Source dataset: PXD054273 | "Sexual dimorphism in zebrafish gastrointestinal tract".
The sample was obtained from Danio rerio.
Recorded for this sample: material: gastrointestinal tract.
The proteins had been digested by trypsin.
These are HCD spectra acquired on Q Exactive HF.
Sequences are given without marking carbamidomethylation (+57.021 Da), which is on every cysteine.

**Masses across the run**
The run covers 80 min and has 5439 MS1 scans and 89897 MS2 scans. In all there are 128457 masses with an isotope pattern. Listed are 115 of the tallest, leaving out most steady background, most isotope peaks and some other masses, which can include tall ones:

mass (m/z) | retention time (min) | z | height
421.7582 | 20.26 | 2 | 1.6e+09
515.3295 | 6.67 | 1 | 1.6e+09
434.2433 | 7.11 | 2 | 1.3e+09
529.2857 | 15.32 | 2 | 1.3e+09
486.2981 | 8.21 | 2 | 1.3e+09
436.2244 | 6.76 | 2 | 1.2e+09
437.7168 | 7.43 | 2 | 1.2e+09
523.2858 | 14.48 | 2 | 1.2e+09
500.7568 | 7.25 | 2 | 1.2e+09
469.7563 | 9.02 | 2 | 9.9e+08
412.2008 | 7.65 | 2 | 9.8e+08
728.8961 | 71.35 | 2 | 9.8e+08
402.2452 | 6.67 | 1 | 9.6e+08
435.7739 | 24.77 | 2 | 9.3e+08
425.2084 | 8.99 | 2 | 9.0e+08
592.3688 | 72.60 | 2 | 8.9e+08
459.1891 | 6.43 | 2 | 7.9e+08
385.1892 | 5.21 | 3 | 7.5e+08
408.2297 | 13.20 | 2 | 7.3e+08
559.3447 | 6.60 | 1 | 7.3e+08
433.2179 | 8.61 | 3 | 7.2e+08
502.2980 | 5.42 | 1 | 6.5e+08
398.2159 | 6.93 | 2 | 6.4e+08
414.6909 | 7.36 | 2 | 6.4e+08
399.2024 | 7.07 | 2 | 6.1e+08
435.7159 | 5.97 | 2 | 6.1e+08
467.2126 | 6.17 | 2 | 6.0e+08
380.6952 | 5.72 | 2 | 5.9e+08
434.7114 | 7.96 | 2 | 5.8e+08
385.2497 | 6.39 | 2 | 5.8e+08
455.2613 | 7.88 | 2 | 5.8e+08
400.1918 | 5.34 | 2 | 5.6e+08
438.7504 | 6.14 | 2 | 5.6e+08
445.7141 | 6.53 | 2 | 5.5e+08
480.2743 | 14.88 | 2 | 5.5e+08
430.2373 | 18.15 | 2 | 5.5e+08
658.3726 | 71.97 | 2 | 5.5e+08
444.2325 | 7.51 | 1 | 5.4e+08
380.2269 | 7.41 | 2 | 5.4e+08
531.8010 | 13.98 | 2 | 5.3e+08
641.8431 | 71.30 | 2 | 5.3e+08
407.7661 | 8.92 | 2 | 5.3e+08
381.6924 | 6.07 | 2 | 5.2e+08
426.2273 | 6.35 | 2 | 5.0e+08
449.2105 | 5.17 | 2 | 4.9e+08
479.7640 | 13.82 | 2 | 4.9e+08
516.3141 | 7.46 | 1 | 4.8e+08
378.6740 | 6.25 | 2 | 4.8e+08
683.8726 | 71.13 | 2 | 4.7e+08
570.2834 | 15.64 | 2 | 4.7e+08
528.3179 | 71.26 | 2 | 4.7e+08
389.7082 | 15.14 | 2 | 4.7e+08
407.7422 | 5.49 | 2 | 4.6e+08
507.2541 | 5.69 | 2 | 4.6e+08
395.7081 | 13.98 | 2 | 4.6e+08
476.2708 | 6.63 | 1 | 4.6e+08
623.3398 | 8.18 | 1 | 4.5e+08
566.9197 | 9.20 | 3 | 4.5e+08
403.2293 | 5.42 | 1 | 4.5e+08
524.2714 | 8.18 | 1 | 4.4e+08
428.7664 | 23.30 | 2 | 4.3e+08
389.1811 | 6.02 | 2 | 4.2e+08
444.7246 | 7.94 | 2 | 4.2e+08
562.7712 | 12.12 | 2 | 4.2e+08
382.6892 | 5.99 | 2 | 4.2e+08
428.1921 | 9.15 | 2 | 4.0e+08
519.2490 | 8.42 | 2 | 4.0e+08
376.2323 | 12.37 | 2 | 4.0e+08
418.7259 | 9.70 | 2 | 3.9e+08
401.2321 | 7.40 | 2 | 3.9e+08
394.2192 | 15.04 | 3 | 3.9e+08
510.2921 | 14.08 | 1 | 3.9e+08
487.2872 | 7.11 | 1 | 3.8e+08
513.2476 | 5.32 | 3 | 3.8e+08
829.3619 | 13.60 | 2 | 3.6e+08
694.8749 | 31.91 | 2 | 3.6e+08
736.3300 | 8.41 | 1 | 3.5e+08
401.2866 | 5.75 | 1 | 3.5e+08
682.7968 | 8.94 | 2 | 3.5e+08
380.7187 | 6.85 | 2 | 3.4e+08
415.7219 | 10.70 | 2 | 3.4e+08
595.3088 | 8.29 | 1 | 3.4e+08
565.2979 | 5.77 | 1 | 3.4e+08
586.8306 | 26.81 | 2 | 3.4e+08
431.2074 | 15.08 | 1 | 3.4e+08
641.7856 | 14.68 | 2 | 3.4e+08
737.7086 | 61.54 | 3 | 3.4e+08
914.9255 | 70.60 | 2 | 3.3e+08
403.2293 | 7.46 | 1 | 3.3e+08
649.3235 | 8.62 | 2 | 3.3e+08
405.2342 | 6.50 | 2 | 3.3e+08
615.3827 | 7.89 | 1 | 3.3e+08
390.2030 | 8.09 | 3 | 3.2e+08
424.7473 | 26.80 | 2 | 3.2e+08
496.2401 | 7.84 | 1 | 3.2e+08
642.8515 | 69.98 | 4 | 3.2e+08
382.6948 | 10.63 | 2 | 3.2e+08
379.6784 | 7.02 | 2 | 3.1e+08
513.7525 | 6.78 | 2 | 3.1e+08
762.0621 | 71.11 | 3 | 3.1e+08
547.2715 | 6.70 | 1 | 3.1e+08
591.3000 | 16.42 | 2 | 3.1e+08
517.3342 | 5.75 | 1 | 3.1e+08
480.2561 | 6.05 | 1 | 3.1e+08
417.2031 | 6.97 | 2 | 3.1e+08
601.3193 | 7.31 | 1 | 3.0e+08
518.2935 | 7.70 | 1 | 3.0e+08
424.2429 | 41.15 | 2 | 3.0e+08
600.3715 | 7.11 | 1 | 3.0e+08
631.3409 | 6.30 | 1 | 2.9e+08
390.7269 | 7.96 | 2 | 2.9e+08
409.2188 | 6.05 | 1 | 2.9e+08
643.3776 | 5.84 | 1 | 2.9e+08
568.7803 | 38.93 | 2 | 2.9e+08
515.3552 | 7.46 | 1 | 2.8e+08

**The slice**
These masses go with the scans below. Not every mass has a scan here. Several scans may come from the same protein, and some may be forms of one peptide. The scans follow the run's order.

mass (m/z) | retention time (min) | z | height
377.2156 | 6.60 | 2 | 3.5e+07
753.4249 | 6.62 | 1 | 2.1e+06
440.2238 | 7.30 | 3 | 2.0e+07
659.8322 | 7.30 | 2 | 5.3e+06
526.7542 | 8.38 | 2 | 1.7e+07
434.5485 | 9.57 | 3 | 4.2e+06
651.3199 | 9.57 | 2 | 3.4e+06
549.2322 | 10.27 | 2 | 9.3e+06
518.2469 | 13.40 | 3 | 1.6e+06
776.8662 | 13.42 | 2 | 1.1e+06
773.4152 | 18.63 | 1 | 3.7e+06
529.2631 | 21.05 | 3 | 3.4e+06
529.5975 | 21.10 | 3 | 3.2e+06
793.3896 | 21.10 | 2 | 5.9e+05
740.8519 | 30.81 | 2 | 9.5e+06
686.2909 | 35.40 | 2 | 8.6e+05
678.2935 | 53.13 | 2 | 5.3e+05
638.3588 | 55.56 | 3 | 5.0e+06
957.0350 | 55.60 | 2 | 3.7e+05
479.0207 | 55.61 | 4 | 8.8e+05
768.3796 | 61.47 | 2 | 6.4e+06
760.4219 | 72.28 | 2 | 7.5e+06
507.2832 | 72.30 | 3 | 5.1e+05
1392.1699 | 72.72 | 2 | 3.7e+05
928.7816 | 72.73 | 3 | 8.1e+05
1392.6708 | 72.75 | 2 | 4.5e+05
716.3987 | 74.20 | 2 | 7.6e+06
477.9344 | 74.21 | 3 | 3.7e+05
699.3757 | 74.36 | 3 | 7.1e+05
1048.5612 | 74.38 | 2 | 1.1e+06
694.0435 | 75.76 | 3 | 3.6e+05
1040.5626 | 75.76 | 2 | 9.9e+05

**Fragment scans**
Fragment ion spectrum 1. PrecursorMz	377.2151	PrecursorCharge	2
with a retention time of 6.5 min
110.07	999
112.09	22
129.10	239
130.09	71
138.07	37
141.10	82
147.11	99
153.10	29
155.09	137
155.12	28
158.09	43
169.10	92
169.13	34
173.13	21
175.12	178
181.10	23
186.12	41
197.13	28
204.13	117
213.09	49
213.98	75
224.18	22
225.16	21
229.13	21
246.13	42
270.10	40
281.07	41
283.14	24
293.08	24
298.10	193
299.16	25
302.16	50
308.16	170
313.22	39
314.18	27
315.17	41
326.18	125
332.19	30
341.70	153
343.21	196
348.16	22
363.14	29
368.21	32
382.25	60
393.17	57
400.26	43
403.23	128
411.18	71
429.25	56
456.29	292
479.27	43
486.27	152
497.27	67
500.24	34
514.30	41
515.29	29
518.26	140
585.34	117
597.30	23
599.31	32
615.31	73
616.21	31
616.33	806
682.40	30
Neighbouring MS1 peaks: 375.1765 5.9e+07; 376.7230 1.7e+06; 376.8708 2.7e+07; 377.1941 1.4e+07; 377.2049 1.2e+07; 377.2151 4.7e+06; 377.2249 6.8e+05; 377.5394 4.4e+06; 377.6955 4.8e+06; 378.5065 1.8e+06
Interpreted peaks: y1 +K (147.11), y3 +GQ (332.19), y4 +P (429.25), y5 +G (486.27), y6 +V (585.34), y7 2+ +P (341.70), b2 +AP (169.10), b6 (479.27), y1-H2O (129.10), y1-NH3 (130.09), y3-H2O (314.18), y3-NH3 (315.17), a2 (141.10), prec-H2O 2+ (368.21)
Putative peptide: APVGPGQK
Est. probability: 99%
Also possible: n/a
Protein: ferroxidase (hephl1a, X1WD76)

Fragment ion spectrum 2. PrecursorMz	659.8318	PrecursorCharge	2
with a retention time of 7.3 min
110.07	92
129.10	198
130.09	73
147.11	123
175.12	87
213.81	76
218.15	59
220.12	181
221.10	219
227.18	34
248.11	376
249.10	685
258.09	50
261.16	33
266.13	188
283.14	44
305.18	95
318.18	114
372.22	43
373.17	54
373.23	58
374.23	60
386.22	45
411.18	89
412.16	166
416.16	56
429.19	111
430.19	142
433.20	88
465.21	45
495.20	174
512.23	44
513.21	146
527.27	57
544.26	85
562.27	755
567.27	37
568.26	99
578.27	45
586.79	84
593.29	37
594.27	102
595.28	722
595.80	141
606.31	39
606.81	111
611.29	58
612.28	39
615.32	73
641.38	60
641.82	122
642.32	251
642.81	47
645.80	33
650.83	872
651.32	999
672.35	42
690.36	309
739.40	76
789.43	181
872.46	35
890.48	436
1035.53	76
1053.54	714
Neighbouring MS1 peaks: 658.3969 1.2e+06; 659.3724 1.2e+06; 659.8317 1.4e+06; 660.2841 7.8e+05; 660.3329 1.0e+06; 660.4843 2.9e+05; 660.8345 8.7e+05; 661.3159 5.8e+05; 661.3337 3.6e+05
Interpreted peaks: y1 +K (147.11), y2 +A (218.15), y3 +S (305.18), y4 +C (465.21), y5 +P (562.27), y6 +K (690.36), y7 +V (789.43), y8 +T (890.48), y9 +Y (1053.54), y9 2+ (527.27), y10 2+ +H (595.80), b2 +QH (266.13), b3 +Y (429.19), b10 2+ (586.79), y1-H2O (129.10), y1-NH3 (130.09), y5-H2O (544.26), y6-H2O (672.35), y7-H2O 2+ (386.22), y9-H2O (1035.53), b2-H2O (248.11), b2-NH3 (249.10), b3-H2O (411.18), b3-NH3 (412.16), b4-H2O (512.23), b4-NH3 (513.21), b5-H2O (611.29), b5-NH3 (612.28), b10-NH3 2+ (578.27), prec-H2O 2+ (650.83), prec-NH3 2+ (651.32), internal PC (258.09), internal PCSA (416.16), Imm-H (110.07)
Putative peptide: QHYTVKPCSAK
Est. probability: 99%
Also possible: n/a
Protein: ferroxidase (hephl1a, X1WD76)

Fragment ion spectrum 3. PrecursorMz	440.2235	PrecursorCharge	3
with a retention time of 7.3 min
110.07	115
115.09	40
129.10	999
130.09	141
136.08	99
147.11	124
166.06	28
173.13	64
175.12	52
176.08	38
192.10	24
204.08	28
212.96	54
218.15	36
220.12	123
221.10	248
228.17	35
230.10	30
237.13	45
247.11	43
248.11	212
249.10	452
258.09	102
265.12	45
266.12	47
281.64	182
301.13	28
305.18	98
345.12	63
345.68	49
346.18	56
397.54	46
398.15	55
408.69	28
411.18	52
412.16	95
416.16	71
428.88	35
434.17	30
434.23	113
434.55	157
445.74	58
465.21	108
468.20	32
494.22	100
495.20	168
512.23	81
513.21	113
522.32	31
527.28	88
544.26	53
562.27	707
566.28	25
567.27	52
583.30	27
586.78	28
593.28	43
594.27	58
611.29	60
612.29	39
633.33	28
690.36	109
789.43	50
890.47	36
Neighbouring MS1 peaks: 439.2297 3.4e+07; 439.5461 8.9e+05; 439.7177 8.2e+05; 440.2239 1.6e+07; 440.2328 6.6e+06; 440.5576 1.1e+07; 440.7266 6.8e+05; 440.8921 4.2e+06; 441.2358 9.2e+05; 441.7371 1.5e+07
The same neutral mass as scan 2, at another charge and at about the same time. The peaks in common include scan 2's y2, y3, y4, y5, y6, y7, y8 and y9 2+.
Interpreted peaks: y1 +K (147.11), y2 +A (218.15), y3 +S (305.18), y4 +C (465.21), y5 +P (562.27), y5 2+ (281.64), y6 +K (690.36), y6 2+ (345.68), y7 +V (789.43), y8 +T (890.47), y8 2+ (445.74), y9 2+ +Y (527.28), y10 3+ +H (397.54), b2 +QH (266.12), b10 2+ (586.78), y1-H2O (129.10), y1-NH3 (130.09), y5-H2O (544.26), b2-H2O (248.11), b2-NH3 (249.10), b3-H2O (411.18), b3-NH3 (412.16), b4-H2O (512.23), b4-NH3 (513.21), b5-H2O (611.29), b5-NH3 (612.29), prec-H2O 3+ (434.23), prec-NH3 3+ (434.55), internal VK (228.17), internal PC-CO (230.10), internal YT-CO (237.13), internal YT-H2O (247.11), internal PC (258.09), internal YT (265.12), internal HY (301.13), internal PCS (345.12), internal PCSA (416.16), Imm-H (110.07), Imm-Y (136.08)
Putative peptide: QHYTVKPCSAK
Est. probability: 99%
Also possible: n/a
Protein: ferroxidase (hephl1a, X1WD76)

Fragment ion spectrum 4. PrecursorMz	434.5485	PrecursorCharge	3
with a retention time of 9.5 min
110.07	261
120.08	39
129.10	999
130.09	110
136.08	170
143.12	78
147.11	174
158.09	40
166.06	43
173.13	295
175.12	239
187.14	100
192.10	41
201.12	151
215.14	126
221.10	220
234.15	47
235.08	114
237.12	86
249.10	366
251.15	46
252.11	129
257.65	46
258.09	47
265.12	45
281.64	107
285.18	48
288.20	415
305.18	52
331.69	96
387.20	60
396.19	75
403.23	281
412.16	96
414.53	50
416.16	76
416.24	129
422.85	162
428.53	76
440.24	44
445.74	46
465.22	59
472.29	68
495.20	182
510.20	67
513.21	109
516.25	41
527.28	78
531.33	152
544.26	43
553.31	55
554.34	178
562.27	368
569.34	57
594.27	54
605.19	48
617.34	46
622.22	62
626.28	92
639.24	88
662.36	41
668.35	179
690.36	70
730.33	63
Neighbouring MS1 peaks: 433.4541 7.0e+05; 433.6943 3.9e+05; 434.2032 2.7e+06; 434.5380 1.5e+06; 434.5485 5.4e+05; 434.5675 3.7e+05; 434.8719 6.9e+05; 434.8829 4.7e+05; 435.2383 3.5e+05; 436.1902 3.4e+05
Compared with scan 3, this peptide measures about 17.03 Da lighter. Shared peaks include scan 3's y1, y3, y4, y5, y5 2+, y6, y8 2+ and y9 2+. Shifted by that mass: scan 3's b2 to 249.10.
Interpreted peaks: y1 +K (147.11), y3 +SA (305.18), y4 +C (465.22), y5 +P (562.27), y5 2+ (281.64), y6 +K (690.36), y8 2+ +TV (445.74), y9 2+ +Y (527.28), b2 +[Gln->pyro-Glu]-QH (249.10), b3 +Y (412.16), b4 +T (513.21), y1-H2O (129.10), y1-NH3 (130.09), y2-NH3 (201.12), y5-H2O (544.26), b4-H2O (495.20), b5-H2O (594.27), a2 (221.10), internal PCSA (416.16), Imm-H (110.07), Imm-Y (136.08)
Putative peptide: [Gln->pyro-Glu]-QHYTVKPCSAK
Est. probability: 99%
Also possible: n/a
Protein: ferroxidase (hephl1a, X1WD76)
Probable second peptide in the scan: NHEEEMKDLR, 3+, precursor 434.20. Ions: y1 (175.12), b2 (252.11), y2 (288.20), y3 (403.23), b4 (510.20), y4 (531.33), b5 (639.24), y5 (662.36)

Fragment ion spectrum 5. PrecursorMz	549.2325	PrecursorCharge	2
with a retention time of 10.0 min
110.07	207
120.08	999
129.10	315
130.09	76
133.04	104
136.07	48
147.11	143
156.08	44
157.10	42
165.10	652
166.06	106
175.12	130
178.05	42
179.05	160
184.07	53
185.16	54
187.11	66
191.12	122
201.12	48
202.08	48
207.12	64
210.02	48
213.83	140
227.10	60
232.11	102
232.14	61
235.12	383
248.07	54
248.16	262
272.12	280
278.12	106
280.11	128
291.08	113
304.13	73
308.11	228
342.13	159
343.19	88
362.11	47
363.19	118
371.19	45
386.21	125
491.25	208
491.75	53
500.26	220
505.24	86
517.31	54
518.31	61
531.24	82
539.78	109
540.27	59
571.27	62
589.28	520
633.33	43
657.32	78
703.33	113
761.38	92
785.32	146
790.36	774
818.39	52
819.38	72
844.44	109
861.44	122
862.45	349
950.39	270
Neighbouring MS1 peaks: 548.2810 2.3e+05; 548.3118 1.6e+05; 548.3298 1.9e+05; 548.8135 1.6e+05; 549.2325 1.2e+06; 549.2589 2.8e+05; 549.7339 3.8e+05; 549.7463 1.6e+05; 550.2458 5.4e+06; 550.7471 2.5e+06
Interpreted peaks: y1 +K (147.11), y2 +T (248.16), y3 +D (363.19), y5 +PE (589.28), y6 +N (703.33), y7 +S (790.36), y8 +C (950.39), b2 +FC (308.11), y1-H2O (129.10), y1-NH3 (130.09), a2 (280.11), internal PED (342.13), Imm-F (120.08), Imm-C(cam) (133.04)
Putative peptide: FCSNPEDTK
Est. probability: 99%
Also possible: n/a
Protein: ferroxidase (hephl1a, X1WD76)

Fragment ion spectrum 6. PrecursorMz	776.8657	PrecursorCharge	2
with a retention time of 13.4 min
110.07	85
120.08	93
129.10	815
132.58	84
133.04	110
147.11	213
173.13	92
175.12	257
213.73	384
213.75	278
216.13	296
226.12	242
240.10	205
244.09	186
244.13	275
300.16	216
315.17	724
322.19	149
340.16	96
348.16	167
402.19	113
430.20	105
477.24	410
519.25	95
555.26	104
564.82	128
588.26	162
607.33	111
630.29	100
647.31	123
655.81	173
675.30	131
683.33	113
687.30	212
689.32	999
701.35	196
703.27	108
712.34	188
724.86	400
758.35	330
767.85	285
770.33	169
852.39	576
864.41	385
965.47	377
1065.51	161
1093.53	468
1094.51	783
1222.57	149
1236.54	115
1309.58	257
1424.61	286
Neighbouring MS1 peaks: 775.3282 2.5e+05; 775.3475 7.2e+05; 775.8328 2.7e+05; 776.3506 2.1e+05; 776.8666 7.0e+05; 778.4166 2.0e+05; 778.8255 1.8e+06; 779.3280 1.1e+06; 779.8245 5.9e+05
Interpreted peaks: y1 +R (175.12), y5 (477.24), y7 +PD (689.32), y8 +Y (852.39), y9 +L (965.47), y11 +GA (1093.53), y12 +E (1222.57), y13 +S (1309.58), y14 +D (1424.61), b2 +KD (244.13), b6 (588.26), b7 +L (701.35), b8 +Y (864.41), b2-H2O (226.12), b7-H2O (683.33), a2 (216.13), prec-H2O 2+ (767.85)
Putative peptide: KDSEGALYPDGTSGR
Est. probability: 99%
Also possible: n/a
Protein: ferroxidase (hephl1a, X1WD76)

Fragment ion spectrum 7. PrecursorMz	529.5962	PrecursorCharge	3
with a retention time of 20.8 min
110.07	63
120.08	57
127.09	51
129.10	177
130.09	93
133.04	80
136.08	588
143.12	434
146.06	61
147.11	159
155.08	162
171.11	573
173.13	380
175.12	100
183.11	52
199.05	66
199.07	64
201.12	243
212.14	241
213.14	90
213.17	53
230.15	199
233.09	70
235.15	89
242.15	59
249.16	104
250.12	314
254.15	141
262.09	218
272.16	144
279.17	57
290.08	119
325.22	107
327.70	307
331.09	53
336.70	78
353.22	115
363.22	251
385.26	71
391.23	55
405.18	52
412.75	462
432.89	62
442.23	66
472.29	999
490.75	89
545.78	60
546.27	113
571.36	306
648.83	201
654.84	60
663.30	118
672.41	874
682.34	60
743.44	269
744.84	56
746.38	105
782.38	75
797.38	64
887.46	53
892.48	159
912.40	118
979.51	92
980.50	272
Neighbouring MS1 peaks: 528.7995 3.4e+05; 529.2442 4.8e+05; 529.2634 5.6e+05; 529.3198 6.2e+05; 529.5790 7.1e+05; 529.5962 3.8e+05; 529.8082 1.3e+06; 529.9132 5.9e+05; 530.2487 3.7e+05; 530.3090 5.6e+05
Interpreted peaks: y1 +K (147.11), y6 (746.38), y7 2+ +H (442.23), y8 +P (980.50), y8 2+ (490.75), y11 2+ +SIQ (654.84), y1-H2O (129.10), y1-NH3 (130.09), y9-H2O 2+ (545.78), y9-NH3 2+ (546.27), a2 (250.12), Imm-H (110.07), Imm-Y (136.08)
Putative peptide: NYSIQPHGLHYEK at M+1
Est. probability: 55%
Also possible: n/a
Protein: ferroxidase (hephl1a, X1WD76), if the peptide is right

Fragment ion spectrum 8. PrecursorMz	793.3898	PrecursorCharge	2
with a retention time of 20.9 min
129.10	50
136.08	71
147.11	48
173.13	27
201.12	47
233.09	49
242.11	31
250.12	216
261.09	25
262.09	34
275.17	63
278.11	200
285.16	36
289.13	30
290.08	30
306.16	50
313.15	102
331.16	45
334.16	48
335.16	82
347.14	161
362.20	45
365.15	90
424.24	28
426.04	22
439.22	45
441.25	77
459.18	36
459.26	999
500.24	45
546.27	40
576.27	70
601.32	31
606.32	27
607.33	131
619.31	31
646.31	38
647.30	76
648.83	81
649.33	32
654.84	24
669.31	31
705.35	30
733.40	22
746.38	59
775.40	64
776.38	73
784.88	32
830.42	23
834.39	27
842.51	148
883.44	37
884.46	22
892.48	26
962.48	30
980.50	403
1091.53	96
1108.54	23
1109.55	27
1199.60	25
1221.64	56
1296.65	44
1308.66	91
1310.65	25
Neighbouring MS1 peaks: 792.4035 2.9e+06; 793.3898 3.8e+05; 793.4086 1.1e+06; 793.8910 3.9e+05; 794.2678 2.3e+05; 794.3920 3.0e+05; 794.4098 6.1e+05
Interpreted peaks: y1 +K (147.11), y3 +YE (439.22), y4 +H (576.27), y6 +GL (746.38), y7 +H (883.44), y8 +P (980.50), y9 +Q (1108.54), y10 +I (1221.64), y11 +S (1308.66), y11 2+ (654.84), b2 +NY (278.11), b3 +S (365.15), y1-H2O (129.10), y8-H2O (962.48), y9-NH3 (1091.53), y9-NH3 2+ (546.27), b2-NH3 (261.09), b3-H2O (347.14), b11-NH3 2+ (647.30), a2 (250.12), prec-NH3 2+ (784.88), internal PHGLHY (705.35), Imm-Y (136.08), y9 isotope (1109.55)
Putative peptide: NYSIQPHGLHYEK
Est. probability: 99%
Also possible: n/a
Protein: ferroxidase (hephl1a, X1WD76)

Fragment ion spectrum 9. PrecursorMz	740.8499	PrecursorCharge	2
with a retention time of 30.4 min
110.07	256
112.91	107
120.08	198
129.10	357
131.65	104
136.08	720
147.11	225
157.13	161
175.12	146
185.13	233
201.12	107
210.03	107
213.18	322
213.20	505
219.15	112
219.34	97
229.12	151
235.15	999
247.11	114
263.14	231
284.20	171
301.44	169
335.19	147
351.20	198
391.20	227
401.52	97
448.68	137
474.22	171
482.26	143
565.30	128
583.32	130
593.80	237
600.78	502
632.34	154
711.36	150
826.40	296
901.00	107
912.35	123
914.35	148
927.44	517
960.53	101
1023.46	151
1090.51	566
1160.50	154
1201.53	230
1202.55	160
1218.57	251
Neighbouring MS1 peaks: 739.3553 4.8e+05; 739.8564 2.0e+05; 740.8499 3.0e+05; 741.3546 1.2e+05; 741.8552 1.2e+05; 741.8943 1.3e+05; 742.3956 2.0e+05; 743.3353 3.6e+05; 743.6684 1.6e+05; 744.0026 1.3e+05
Interpreted peaks: y1 +K (147.11), y3 +TS (335.19), y4 +F (482.26), y6 +QT (711.36), y7 +D (826.40), y8 +T (927.44), y9 +Y (1090.51), y10 +Q (1218.57), b2 +YV (263.14), b3 +Q (391.20), y1-H2O (129.10), y5-H2O (565.30), y10-H2O 2+ (600.78), a2 (235.15), Imm-F (120.08), Imm-Y (136.08)
Putative peptide: YVQYTDQTFTSK
Est. probability: 99%
Also possible: n/a
Protein: ferroxidase (hephl1a, X1WD76)

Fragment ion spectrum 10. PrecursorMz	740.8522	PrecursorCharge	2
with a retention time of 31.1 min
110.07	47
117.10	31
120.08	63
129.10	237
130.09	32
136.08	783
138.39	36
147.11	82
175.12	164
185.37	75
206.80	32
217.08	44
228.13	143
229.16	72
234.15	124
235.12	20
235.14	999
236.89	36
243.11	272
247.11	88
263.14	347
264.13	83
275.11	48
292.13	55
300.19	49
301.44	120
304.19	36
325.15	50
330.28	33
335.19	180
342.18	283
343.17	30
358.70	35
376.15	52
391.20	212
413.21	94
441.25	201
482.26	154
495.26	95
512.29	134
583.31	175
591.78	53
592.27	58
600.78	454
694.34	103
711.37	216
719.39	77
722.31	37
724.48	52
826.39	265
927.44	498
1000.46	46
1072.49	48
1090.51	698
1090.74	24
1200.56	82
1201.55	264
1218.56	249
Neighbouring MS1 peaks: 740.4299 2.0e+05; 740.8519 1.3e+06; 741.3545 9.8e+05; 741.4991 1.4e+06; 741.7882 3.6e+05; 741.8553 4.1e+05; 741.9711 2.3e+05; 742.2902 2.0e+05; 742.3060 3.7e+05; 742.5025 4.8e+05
The same precursor as scan 9. The peaks in common include scan 9's y1, y3, y4, y6, y7, y8, y9 and y10.
Interpreted peaks: y1 +K (147.11), y2 +S (234.15), y3 +T (335.19), y4 +F (482.26), y5 +T (583.31), y6 +Q (711.37), y7 +D (826.39), y8 +T (927.44), y9 +Y (1090.51), y10 +Q (1218.56), b2 +YV (263.14), b3 +Q (391.20), y1-H2O (129.10), y1-NH3 (130.09), y6-NH3 (694.34), y9-H2O (1072.49), y10-H2O (1200.56), y10-NH3 (1201.55), y10-H2O 2+ (600.78), a2 (235.14), internal TD (217.08), internal VQ (228.13), internal QY-CO (264.13), internal QY (292.13), Imm-F (120.08), Imm-Y (136.08)
Putative peptide: YVQYTDQTFTSK
Est. probability: 99%
Also possible: n/a
Protein: ferroxidase (hephl1a, X1WD76)

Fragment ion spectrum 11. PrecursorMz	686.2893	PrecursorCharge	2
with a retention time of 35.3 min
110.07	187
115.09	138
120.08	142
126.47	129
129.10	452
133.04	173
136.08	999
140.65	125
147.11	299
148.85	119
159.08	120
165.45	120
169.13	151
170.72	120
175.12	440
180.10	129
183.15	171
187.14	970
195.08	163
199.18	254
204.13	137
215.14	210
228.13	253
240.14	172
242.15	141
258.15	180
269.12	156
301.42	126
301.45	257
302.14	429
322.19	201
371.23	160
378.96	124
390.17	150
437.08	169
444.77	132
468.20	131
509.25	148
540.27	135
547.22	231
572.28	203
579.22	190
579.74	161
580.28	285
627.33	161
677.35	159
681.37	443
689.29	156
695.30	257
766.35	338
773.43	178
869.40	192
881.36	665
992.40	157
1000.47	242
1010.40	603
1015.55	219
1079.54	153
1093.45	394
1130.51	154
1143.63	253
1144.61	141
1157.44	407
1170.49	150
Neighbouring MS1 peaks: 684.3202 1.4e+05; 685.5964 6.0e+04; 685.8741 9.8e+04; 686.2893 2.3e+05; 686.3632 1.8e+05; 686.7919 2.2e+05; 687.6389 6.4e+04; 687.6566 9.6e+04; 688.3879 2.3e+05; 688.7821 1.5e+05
Interpreted peaks: y1 +R (175.12), y2 +F (322.19), y4 +EE (580.28), y5 +D (695.30), y6 +A (766.35), y7 +D (881.36), y8 +E (1010.40), y9 +M[Oxidation] (1157.44), y9 2+ (579.22), b2 +TL (215.14), y8-H2O (992.40), y9-CH4SO (1093.45), y9-CH4SO 2+ (547.22), a2 (187.14), internal LM[Oxidation]E (390.17), Imm-F (120.08)
Putative peptide: TLM[Oxidation]EDADEEFR
Est. probability: 99%
Also possible: n/a
Protein: ferroxidase (hephl1a, X1WD76)

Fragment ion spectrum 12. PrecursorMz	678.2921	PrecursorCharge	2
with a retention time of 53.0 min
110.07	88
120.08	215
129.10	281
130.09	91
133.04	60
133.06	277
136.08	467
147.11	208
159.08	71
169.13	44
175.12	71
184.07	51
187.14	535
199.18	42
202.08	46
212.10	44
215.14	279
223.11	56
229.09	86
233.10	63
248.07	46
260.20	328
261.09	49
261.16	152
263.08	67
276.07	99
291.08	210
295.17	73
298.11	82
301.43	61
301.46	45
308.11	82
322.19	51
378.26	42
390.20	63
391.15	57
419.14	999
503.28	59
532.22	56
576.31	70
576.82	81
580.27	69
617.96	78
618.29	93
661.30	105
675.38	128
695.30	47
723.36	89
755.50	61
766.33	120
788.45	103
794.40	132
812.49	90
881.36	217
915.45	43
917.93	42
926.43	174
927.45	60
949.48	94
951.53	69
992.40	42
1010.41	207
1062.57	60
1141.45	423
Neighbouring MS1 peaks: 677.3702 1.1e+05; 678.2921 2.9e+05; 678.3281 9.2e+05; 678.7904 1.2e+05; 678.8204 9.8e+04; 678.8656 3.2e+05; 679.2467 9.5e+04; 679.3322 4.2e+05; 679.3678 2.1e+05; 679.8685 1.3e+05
Against scan 11, this peptide measures about 15.99 Da lighter. Recurring here: that scan's b2, y1, y2, y4, y5, y6, y7 and y8. Moved by the same mass: that scan's y9 to 1141.45.
Interpreted peaks: y1 +R (175.12), y2 +F (322.19), y4 +EE (580.27), y5 +D (695.30), y6 +A (766.33), y7 +D (881.36), y8 +E (1010.41), y9 +M (1141.45), b2 +TL (215.14), y8-H2O (992.40), a2 (187.14), Imm-F (120.08)
Putative peptide: TLMEDADEEFR
Est. probability: 99%
Also possible: n/a
Protein: ferroxidase (hephl1a, X1WD76)

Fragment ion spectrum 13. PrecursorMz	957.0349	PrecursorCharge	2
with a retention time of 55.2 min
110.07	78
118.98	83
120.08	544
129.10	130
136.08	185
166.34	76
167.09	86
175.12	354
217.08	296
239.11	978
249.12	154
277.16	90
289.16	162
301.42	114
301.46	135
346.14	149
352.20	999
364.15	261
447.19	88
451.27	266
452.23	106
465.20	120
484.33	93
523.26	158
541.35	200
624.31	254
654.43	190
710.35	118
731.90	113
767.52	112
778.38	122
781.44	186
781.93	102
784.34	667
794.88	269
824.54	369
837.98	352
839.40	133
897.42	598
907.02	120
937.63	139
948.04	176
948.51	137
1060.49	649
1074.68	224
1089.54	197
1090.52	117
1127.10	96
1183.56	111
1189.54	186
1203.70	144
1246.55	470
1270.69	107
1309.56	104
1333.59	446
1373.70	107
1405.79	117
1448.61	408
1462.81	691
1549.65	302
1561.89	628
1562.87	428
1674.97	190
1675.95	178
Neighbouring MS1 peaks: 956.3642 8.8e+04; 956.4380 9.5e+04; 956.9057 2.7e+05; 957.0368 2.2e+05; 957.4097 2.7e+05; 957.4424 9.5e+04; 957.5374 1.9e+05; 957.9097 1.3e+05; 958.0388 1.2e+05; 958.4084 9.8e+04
Interpreted peaks: y1 +R (175.12), y4 +PVI (484.33), y5 +G (541.35), y6 +L (654.43), y7 +I (767.52), y8 +G (824.54), y9 +L (937.63), y10 +H (1074.68), y11 +E (1203.70), y13 +SD (1405.79), y14 +G (1462.81), y14 2+ (731.90), y15 +V (1561.89), y15 2+ (781.44), y16 +I (1674.97), y16 2+ (837.98), b2 +TH (239.11), b3 +I (352.20), b4 +V (451.27), b7 +GSD (710.35), b8 +E (839.40), b10 +HL (1089.54), prec-H2O 2+ (948.04), prec-NH3 2+ (948.51), Imm-H (110.07)
Putative peptide: THIVGSDEHLGILGPVIR
Est. probability: 99%
Also possible: n/a
Protein: ferroxidase (hephl1a, X1WD76)

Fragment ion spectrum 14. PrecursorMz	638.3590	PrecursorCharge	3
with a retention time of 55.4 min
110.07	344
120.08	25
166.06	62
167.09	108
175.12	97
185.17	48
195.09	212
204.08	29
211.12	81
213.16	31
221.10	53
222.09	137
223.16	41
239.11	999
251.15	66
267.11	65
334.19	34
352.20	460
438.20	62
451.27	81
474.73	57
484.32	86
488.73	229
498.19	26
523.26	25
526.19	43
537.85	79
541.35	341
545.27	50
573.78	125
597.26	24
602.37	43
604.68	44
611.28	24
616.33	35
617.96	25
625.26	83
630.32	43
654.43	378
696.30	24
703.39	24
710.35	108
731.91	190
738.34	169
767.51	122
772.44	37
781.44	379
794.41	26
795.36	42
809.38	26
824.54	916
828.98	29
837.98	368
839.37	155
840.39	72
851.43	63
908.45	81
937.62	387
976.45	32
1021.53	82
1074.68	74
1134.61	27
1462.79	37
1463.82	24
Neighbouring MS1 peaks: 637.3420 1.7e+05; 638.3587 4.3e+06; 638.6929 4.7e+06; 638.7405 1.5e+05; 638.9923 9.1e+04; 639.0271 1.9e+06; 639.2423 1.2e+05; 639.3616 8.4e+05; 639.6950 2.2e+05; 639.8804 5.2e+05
Same neutral mass as scan 13, at another charge and at about the same time. Shared peaks include scan 13's y7, y8, y9, y10, y14, y14 2+, y15 2+ and y16 2+.
Interpreted peaks: y1 +R (175.12), y4 +PVI (484.32), y5 +G (541.35), y6 +L (654.43), y7 +I (767.51), y8 +G (824.54), y9 +L (937.62), y10 +H (1074.68), y10 2+ (537.85), y11 2+ +E (602.37), y13 2+ +SD (703.39), y14 +G (1462.79), y14 2+ (731.91), y15 2+ +V (781.44), y16 2+ +I (837.98), y17 3+ +H (604.68), b2 +TH (239.11), b3 +I (352.20), b4 +V (451.27), b7 +GSD (710.35), b9 +EH (976.45), b9 2+ (488.73), b10 2+ +L (545.27), b11 2+ +G (573.78), b12 2+ +I (630.32), y15-H2O 2+ (772.44), y16-H2O 2+ (828.98), b2-H2O (221.10), b3-H2O (334.19), a2 (211.12), internal IV-CO (185.17), internal IV (213.16), internal HI-CO (223.16), internal HI (251.15), internal EH (267.11), Imm-H (110.07)
Putative peptide: THIVGSDEHLGILGPVIR
Est. probability: 99%
Also possible: n/a
Protein: ferroxidase (hephl1a, X1WD76)

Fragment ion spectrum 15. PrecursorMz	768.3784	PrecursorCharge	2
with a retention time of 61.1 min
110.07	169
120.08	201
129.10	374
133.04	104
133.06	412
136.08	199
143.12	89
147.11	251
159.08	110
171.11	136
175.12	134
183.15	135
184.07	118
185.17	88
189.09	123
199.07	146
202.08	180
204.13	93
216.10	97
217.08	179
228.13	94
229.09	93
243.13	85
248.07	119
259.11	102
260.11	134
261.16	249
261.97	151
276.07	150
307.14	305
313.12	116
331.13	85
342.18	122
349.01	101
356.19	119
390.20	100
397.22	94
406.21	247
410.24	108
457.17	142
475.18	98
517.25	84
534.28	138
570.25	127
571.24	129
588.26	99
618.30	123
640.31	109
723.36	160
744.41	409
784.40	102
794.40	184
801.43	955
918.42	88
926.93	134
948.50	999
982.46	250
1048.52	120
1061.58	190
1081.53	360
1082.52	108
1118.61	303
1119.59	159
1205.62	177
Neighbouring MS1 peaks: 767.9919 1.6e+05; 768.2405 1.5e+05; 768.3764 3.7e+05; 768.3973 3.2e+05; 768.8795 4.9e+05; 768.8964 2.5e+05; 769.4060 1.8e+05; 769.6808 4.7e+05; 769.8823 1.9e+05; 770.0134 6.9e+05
Interpreted peaks: y1 +K (147.11), y2 +C (307.14), y3 +V (406.21), y4 +Q (534.28), y6 +PI (744.41), y7 +G (801.43), y8 +F (948.50), y9 +L (1061.58), y10 +G (1118.61), y11 +S (1205.62), b2 +DT (217.08), b3 +N (331.13), b5 +SG (475.18), b6 +L (588.26), y1-H2O (129.10), y4-NH3 (517.25), y7-NH3 (784.40), b2-H2O (199.07), b3-H2O (313.12), b5-H2O (457.17), b6-H2O (570.25), b6-NH3 (571.24), a2 (189.09), internal GL-CO (143.12), internal GL (171.11), internal NS-H2O (184.07), internal NS (202.08), internal TN (216.10), internal QV (228.13), internal NSG (259.11), internal VC (260.11), Imm-F (120.08), Imm-C(cam) (133.04)
Putative peptide: DTNSGLFGPIQVCK
Est. probability: 99%
Also possible: n/a
Protein: ferroxidase (hephl1a, X1WD76)

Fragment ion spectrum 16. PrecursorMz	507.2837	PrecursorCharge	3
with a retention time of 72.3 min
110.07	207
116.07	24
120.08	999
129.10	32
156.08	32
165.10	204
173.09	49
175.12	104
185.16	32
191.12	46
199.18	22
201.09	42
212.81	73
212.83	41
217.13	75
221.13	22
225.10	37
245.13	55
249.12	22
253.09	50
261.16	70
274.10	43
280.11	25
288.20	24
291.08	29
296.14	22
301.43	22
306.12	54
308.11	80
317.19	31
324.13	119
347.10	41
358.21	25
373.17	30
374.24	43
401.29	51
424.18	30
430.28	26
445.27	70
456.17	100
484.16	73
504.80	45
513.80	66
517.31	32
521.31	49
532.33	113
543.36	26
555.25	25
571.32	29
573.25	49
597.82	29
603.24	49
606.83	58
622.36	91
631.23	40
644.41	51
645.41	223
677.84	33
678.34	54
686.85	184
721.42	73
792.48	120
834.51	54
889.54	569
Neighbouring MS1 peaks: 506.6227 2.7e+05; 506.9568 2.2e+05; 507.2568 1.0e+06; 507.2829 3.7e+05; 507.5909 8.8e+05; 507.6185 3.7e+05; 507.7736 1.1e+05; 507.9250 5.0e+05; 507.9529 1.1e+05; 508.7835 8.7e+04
Interpreted peaks: y2 +NK (261.16), y3 +L (374.24), y4 +F (521.31), y5 +T (622.36), y6 +V (721.42), y7 +I (834.51), b2 +AE (201.09), b6 (573.25), y1-H2O (129.10), b5-H2O (456.17), b6-H2O (555.25), a2 (173.09), internal TGD (274.10), internal TGDV (373.17), Imm-F (120.08)
Putative peptide: AETGDVIIVTFLNK
Est. probability: 99%
Also possible: n/a
Protein: ferroxidase (hephl1a, X1WD76)
Probable second peptide in the scan: FCADHPFLMLIR, 3+, precursor 507.26. Ions: y1 (175.12), y2 (288.20), b2 (308.11), y3 (401.29), y4 (532.33), b5 (631.23), y5 (645.41), y6 (792.48), y7 (889.54)

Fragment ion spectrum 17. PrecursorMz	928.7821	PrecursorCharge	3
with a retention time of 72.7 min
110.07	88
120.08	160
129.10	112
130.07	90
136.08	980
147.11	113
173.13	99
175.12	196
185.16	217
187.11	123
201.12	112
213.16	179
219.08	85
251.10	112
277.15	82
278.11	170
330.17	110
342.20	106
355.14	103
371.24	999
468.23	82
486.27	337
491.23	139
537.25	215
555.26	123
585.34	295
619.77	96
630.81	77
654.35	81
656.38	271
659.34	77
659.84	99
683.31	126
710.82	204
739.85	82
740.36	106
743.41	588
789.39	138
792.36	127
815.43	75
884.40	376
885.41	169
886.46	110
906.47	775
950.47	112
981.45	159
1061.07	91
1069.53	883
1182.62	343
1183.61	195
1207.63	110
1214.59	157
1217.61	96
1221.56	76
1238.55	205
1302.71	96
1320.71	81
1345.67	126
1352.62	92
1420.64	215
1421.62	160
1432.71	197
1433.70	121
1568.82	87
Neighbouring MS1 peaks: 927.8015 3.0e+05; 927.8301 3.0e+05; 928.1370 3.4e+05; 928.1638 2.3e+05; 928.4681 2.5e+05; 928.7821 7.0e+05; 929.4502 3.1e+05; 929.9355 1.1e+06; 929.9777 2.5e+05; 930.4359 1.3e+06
Interpreted peaks: y1 +R (175.12), y3 +PV (371.24), y4 +D (486.27), y5 +V (585.34), y6 +A (656.38), y7 +S (743.41), y8 +Y (906.47), y9 +Y (1069.53), y10 +L (1182.62), y11 +Y (1345.67), y12 +S (1432.71), y16 2+ (950.47), y22 2+ (1221.56), b2 +VI (213.16), b3 +E (342.20), b7 (654.35), b9 +DD (884.40), b10 +P (981.45), b12 +PC (1238.55), b14-H2O (1420.64), a2 (185.16), internal IS-CO (173.13), internal IS (201.12), internal SY (251.10), internal YL (277.15), internal PPC (355.14), internal PPCI (468.23), internal PPCIS (555.26), Imm-Y (136.08)
Putative peptide: VIEGPSADDPPCISYLYYSAVDPVR at M+1
Est. probability: 99%
Also possible: n/a
Protein: ferroxidase (hephl1a, X1WD76)

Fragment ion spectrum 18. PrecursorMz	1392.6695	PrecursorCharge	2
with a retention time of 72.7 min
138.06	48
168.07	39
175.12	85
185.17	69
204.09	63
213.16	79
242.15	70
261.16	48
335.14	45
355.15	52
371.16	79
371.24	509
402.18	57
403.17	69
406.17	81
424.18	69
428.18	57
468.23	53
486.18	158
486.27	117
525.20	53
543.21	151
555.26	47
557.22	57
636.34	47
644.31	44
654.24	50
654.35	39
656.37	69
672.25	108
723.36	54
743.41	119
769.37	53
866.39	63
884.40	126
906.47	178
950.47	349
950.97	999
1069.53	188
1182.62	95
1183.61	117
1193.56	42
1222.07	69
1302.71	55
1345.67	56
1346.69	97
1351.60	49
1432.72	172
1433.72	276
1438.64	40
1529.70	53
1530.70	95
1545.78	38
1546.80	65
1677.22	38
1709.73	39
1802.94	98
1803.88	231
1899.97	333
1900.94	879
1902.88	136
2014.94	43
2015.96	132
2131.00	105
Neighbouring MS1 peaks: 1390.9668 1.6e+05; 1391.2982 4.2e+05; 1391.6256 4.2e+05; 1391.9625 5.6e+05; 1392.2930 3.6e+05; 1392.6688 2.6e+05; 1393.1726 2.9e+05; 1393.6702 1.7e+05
Interpreted peaks: y1 +R (175.12), y3 +PV (371.24), y4 +D (486.27), y6 +AV (656.37), y7 +S (743.41), y8 +Y (906.47), y9 +Y (1069.53), y10 +L (1182.62), y11 +Y (1345.67), y12 +S (1432.72), y13 +I (1545.78), y16 2+ +PPC (950.47), y17 +D (2014.94), b2 +VI (213.16), b7 (654.35), b8 +D (769.37), b9 +D (884.40), b13 (1351.60), b14 +S (1438.64), b7-H2O (636.34), b9-H2O (866.39), a2 (185.17), internal PPC (355.15), internal PPCI (468.23), internal PSADD (486.18), internal PPCIS (555.26), y16 2+ isotope (950.97), y10 isotope (1183.61), y12 isotope (1433.72), y13 isotope (1546.80), y17 isotope (2015.96)
Putative peptide: VIEGPSADDPPCISYLYYSAVDPVR at M+1
Est. probability: 99%
Also possible: n/a
Protein: ferroxidase (hephl1a, X1WD76)

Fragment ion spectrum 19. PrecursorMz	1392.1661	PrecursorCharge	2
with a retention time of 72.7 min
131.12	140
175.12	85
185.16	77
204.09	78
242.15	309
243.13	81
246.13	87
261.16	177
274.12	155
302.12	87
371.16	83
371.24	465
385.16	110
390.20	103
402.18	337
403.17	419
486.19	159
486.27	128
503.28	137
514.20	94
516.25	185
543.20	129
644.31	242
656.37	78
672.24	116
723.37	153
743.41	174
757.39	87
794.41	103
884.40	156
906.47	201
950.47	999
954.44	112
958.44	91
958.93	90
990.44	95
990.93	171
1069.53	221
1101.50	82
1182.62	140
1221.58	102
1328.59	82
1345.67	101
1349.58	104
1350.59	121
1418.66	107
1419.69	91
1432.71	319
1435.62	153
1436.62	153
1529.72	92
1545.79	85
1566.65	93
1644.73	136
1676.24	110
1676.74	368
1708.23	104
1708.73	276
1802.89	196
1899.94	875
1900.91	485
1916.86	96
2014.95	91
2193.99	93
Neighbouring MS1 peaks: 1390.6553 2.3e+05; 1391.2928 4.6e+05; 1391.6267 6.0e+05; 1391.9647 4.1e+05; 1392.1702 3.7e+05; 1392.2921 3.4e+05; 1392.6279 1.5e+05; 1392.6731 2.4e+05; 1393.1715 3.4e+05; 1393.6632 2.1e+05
Interpreted peaks: y1 +R (175.12), y3 +PV (371.24), y4 +D (486.27), y6 +AV (656.37), y7 +S (743.41), y8 +Y (906.47), y9 +Y (1069.53), y10 +L (1182.62), y11 +Y (1345.67), y12 +S (1432.71), y13 +I (1545.79), y15 +PC (1802.89), y16 +P (1899.94), y16 2+ (950.47), y17 +D (2014.95), y22 2+ (1221.58), b9 (884.40), a2 (185.16), internal PSADD (486.19)
Putative peptide: VIEGPSADDPPCISYLYYSAVDPVR
Est. probability: 99%
Also possible: n/a
Protein: ferroxidase (hephl1a, X1WD76)
Probable second peptide in the scan: LQCLEIPILSDRDCNNSYPGM[Oxidation]ITDTM[Oxidation]FCAGYLEGGK, 3+, precursor 1390.96. Ions: b2 (242.15), y3 (261.16), y4 (390.20), b3 (402.18), y5 (503.28), b5 (644.31), y7 (723.37), b6 (757.39), y8 (794.41), y9 (954.44), y10 (1101.50)

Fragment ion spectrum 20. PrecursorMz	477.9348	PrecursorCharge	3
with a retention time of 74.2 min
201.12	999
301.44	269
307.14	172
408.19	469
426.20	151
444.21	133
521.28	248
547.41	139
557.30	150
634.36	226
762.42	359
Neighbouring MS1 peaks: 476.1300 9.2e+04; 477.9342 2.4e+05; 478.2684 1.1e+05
Interpreted peaks: y2 +CK (307.14), y3 +T (408.19), y4 +L (521.28), y5 +L (634.36), y7 +GA (762.42), b5 (444.21), b6 +L (557.30), b5-H2O (426.20), a2 (201.12)
Putative peptide: DIASGLIGALLTCK
Est. probability: 99%
Also possible: n/a
Protein: ferroxidase (hephl1a, X1WD76)

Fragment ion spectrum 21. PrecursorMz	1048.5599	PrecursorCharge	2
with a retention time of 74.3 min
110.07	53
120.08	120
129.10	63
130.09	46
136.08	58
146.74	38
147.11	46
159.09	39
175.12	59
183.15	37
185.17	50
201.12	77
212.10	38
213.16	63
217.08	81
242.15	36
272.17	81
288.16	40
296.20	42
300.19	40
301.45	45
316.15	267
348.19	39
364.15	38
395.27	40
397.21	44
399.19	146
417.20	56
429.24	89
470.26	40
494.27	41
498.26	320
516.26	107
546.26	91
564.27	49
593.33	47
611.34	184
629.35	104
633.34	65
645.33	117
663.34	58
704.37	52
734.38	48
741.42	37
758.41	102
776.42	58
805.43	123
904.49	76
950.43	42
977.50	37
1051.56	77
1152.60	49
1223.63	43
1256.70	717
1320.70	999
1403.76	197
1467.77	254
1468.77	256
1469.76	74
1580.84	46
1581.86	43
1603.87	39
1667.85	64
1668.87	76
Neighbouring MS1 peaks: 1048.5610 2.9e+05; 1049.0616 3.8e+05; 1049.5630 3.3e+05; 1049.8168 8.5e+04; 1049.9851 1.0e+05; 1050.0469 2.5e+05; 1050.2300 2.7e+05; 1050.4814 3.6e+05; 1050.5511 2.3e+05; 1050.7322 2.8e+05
Interpreted peaks: y1 +R (175.12), y2 +P (272.17), y5 +TM[Oxidation]I (633.34), y6 +A (704.37), y7 +T (805.43), y8 +V (904.49), y9 +F (1051.56), y10 +T (1152.60), y11 +A (1223.63), y12 +P (1320.70), y13 +F (1467.77), y13 2+ (734.38), y14 +L (1580.84), b2 +TD (217.08), b3 +V (316.15), b4 +L (429.24), b5 +S (516.26), b6 +L (629.35), b7 +F (776.42), y7-CH4SO (741.42), y12-CH4SO (1256.70), b5-H2O (498.26), b6-H2O (611.34), b7-H2O (758.41), a3 (288.16), internal VL-CO (185.17), internal LS (201.12), internal VL (213.16), internal VLS (300.19), internal SLF (348.19), Imm-F (120.08), y13 isotope (1468.77)
Putative peptide: TDVLSLFPATFVTATM[Oxidation]IPR
Est. probability: 99%
Also possible: n/a
Protein: ferroxidase (hephl1a, X1WD76)

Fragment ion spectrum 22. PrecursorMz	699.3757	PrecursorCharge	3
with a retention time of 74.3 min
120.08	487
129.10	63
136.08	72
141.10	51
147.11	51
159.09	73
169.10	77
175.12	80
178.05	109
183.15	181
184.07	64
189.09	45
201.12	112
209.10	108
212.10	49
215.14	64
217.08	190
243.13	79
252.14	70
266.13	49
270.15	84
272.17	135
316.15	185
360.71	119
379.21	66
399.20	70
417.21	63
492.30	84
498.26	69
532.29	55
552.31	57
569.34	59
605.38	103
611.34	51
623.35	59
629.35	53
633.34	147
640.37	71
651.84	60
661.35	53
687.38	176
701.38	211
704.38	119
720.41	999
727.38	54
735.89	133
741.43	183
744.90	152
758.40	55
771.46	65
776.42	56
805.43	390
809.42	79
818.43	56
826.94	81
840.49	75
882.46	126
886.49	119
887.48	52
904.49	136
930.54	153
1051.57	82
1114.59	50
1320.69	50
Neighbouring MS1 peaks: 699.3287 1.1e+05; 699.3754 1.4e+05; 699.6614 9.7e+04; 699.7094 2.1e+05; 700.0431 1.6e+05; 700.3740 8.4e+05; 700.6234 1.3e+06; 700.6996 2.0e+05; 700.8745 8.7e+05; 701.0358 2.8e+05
Same neutral mass as scan 21, at another charge and at about the same time. Recurring here: that scan's b6, b7, y1, y2, y5, y6, y7 and y8.
Interpreted peaks: y1 +R (175.12), y2 +P (272.17), y4 +M[Oxidation]I (532.29), y5 +T (633.34), y6 +A (704.38), y7 +T (805.43), y8 +V (904.49), b2 +TD (217.08), b3 +V (316.15), b6 +LSL (629.35), b7 +F (776.42), y5-CH4SO (569.34), y7-CH4SO (741.43), y8-H2O (886.49), y12-H2O 2+ (651.84), b5-H2O (498.26), b6-H2O (611.34), a2 (189.09), internal PAT-H2O (252.14), internal PAT (270.15), internal FPAT (417.21), Imm-F (120.08)
Putative peptide: TDVLSLFPATFVTATM[Oxidation]IPR
Est. probability: 99%
Also possible: n/a
Protein: ferroxidase (hephl1a, X1WD76)

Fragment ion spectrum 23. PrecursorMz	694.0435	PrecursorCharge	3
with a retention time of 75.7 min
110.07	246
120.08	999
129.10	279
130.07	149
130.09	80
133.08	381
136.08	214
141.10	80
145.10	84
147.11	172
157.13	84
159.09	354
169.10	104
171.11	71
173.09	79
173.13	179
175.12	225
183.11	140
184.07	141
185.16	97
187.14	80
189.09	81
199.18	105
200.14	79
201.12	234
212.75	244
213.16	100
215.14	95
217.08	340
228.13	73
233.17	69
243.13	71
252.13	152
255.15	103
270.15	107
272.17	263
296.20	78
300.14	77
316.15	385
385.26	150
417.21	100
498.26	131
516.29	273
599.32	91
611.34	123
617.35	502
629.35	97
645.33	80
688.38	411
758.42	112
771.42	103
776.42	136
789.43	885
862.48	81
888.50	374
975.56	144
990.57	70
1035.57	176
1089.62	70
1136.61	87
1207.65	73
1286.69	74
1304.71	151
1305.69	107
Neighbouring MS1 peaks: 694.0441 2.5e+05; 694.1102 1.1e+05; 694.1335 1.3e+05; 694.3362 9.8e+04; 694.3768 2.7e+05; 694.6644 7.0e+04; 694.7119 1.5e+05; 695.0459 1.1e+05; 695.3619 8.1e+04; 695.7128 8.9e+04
Relative to scan 21, this peptide measures about 16.00 Da lighter. Shared peaks include scan 21's b2, b3, b6, b7, y1 and y2. Moved by the same mass: that scan's y5 to 617.35, y6 to 688.38, y7 to 789.43, y8 to 888.50, y9 to 1035.57.
Interpreted peaks: y1 +R (175.12), y2 +P (272.17), y3 +I (385.26), y4 +M (516.29), y5 +T (617.35), y6 +A (688.38), y7 +T (789.43), y8 +V (888.50), y9 +F (1035.57), y10 +T (1136.61), y11 +A (1207.65), y12 +P (1304.71), b2 +TD (217.08), b3 +V (316.15), b6 +LSL (629.35), b7 +F (776.42), y2-NH3 (255.15), y7-H2O (771.42), y12-H2O (1286.69), b5-H2O (498.26), b6-H2O (611.34), b7-H2O (758.42), a2 (189.09), internal PA-CO (141.10), internal AT-CO (145.10), internal PA (169.10), internal AT (173.09), internal LS-CO (173.13), internal LS-H2O (183.11), internal VL-CO (185.16), internal LS (201.12), internal VL (213.16), internal PAT-H2O (252.13), internal PAT (270.15), internal FPAT (417.21), Imm-F (120.08)
Putative peptide: TDVLSLFPATFVTATMIPR
Est. probability: 99%
Also possible: n/a
Protein: ferroxidase (hephl1a, X1WD76)

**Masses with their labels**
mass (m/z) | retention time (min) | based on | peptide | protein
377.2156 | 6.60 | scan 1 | APVGPGQK | hephl1a
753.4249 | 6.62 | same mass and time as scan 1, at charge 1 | APVGPGQK | hephl1a
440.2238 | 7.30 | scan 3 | QHYTVKPCSAK | hephl1a
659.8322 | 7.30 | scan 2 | QHYTVKPCSAK | hephl1a
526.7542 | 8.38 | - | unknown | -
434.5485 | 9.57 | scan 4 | [Gln->pyro-Glu]-QHYTVKPCSAK | hephl1a
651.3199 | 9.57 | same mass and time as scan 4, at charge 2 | [Gln->pyro-Glu]-QHYTVKPCSAK | hephl1a
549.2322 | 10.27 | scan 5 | FCSNPEDTK | hephl1a
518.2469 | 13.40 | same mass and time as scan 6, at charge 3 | KDSEGALYPDGTSGR | hephl1a
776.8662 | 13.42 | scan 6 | KDSEGALYPDGTSGR | hephl1a
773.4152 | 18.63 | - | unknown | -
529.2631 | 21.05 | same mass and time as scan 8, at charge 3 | NYSIQPHGLHYEK | hephl1a
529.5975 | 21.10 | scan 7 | NYSIQPHGLHYEK at M+1 (uncertain) | hephl1a, if the peptide is right
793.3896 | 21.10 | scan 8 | NYSIQPHGLHYEK | hephl1a
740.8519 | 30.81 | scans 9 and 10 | YVQYTDQTFTSK | hephl1a
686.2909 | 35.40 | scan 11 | TLM[Oxidation]EDADEEFR | hephl1a
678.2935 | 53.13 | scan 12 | TLMEDADEEFR | hephl1a
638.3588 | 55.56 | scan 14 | THIVGSDEHLGILGPVIR | hephl1a
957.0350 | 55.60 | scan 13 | THIVGSDEHLGILGPVIR | hephl1a
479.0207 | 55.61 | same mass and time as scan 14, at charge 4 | THIVGSDEHLGILGPVIR | hephl1a
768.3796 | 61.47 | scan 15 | DTNSGLFGPIQVCK | hephl1a
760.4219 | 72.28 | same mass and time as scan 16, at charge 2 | AETGDVIIVTFLNK | hephl1a
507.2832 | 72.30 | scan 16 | AETGDVIIVTFLNK | hephl1a
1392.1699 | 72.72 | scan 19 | VIEGPSADDPPCISYLYYSAVDPVR | hephl1a
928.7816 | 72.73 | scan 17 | VIEGPSADDPPCISYLYYSAVDPVR at M+1 | hephl1a
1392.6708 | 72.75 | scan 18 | VIEGPSADDPPCISYLYYSAVDPVR at M+1 | hephl1a
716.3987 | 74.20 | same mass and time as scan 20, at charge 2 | DIASGLIGALLTCK | hephl1a
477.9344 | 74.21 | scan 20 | DIASGLIGALLTCK | hephl1a
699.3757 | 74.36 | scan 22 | TDVLSLFPATFVTATM[Oxidation]IPR | hephl1a
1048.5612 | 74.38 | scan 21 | TDVLSLFPATFVTATM[Oxidation]IPR | hephl1a
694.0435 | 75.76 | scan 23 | TDVLSLFPATFVTATMIPR | hephl1a
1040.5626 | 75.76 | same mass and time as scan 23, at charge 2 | TDVLSLFPATFVTATMIPR | hephl1a

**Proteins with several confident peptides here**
- Scans 1, 2, 3, 4, 5, 6, 8, 9, 10, 11, 12, 13, 14, 15, 16, 17, 18, 19, 20, 21, 22 and 23: 13 peptides of ferroxidase (hephl1a, X1WD76). These scans cover residues 131-145, 191-204, 243-262, 319-337, 432-475, 479-491, 505-512, 519-557 and 707-717 of its 1094 residues. Scan 7 may belong here too.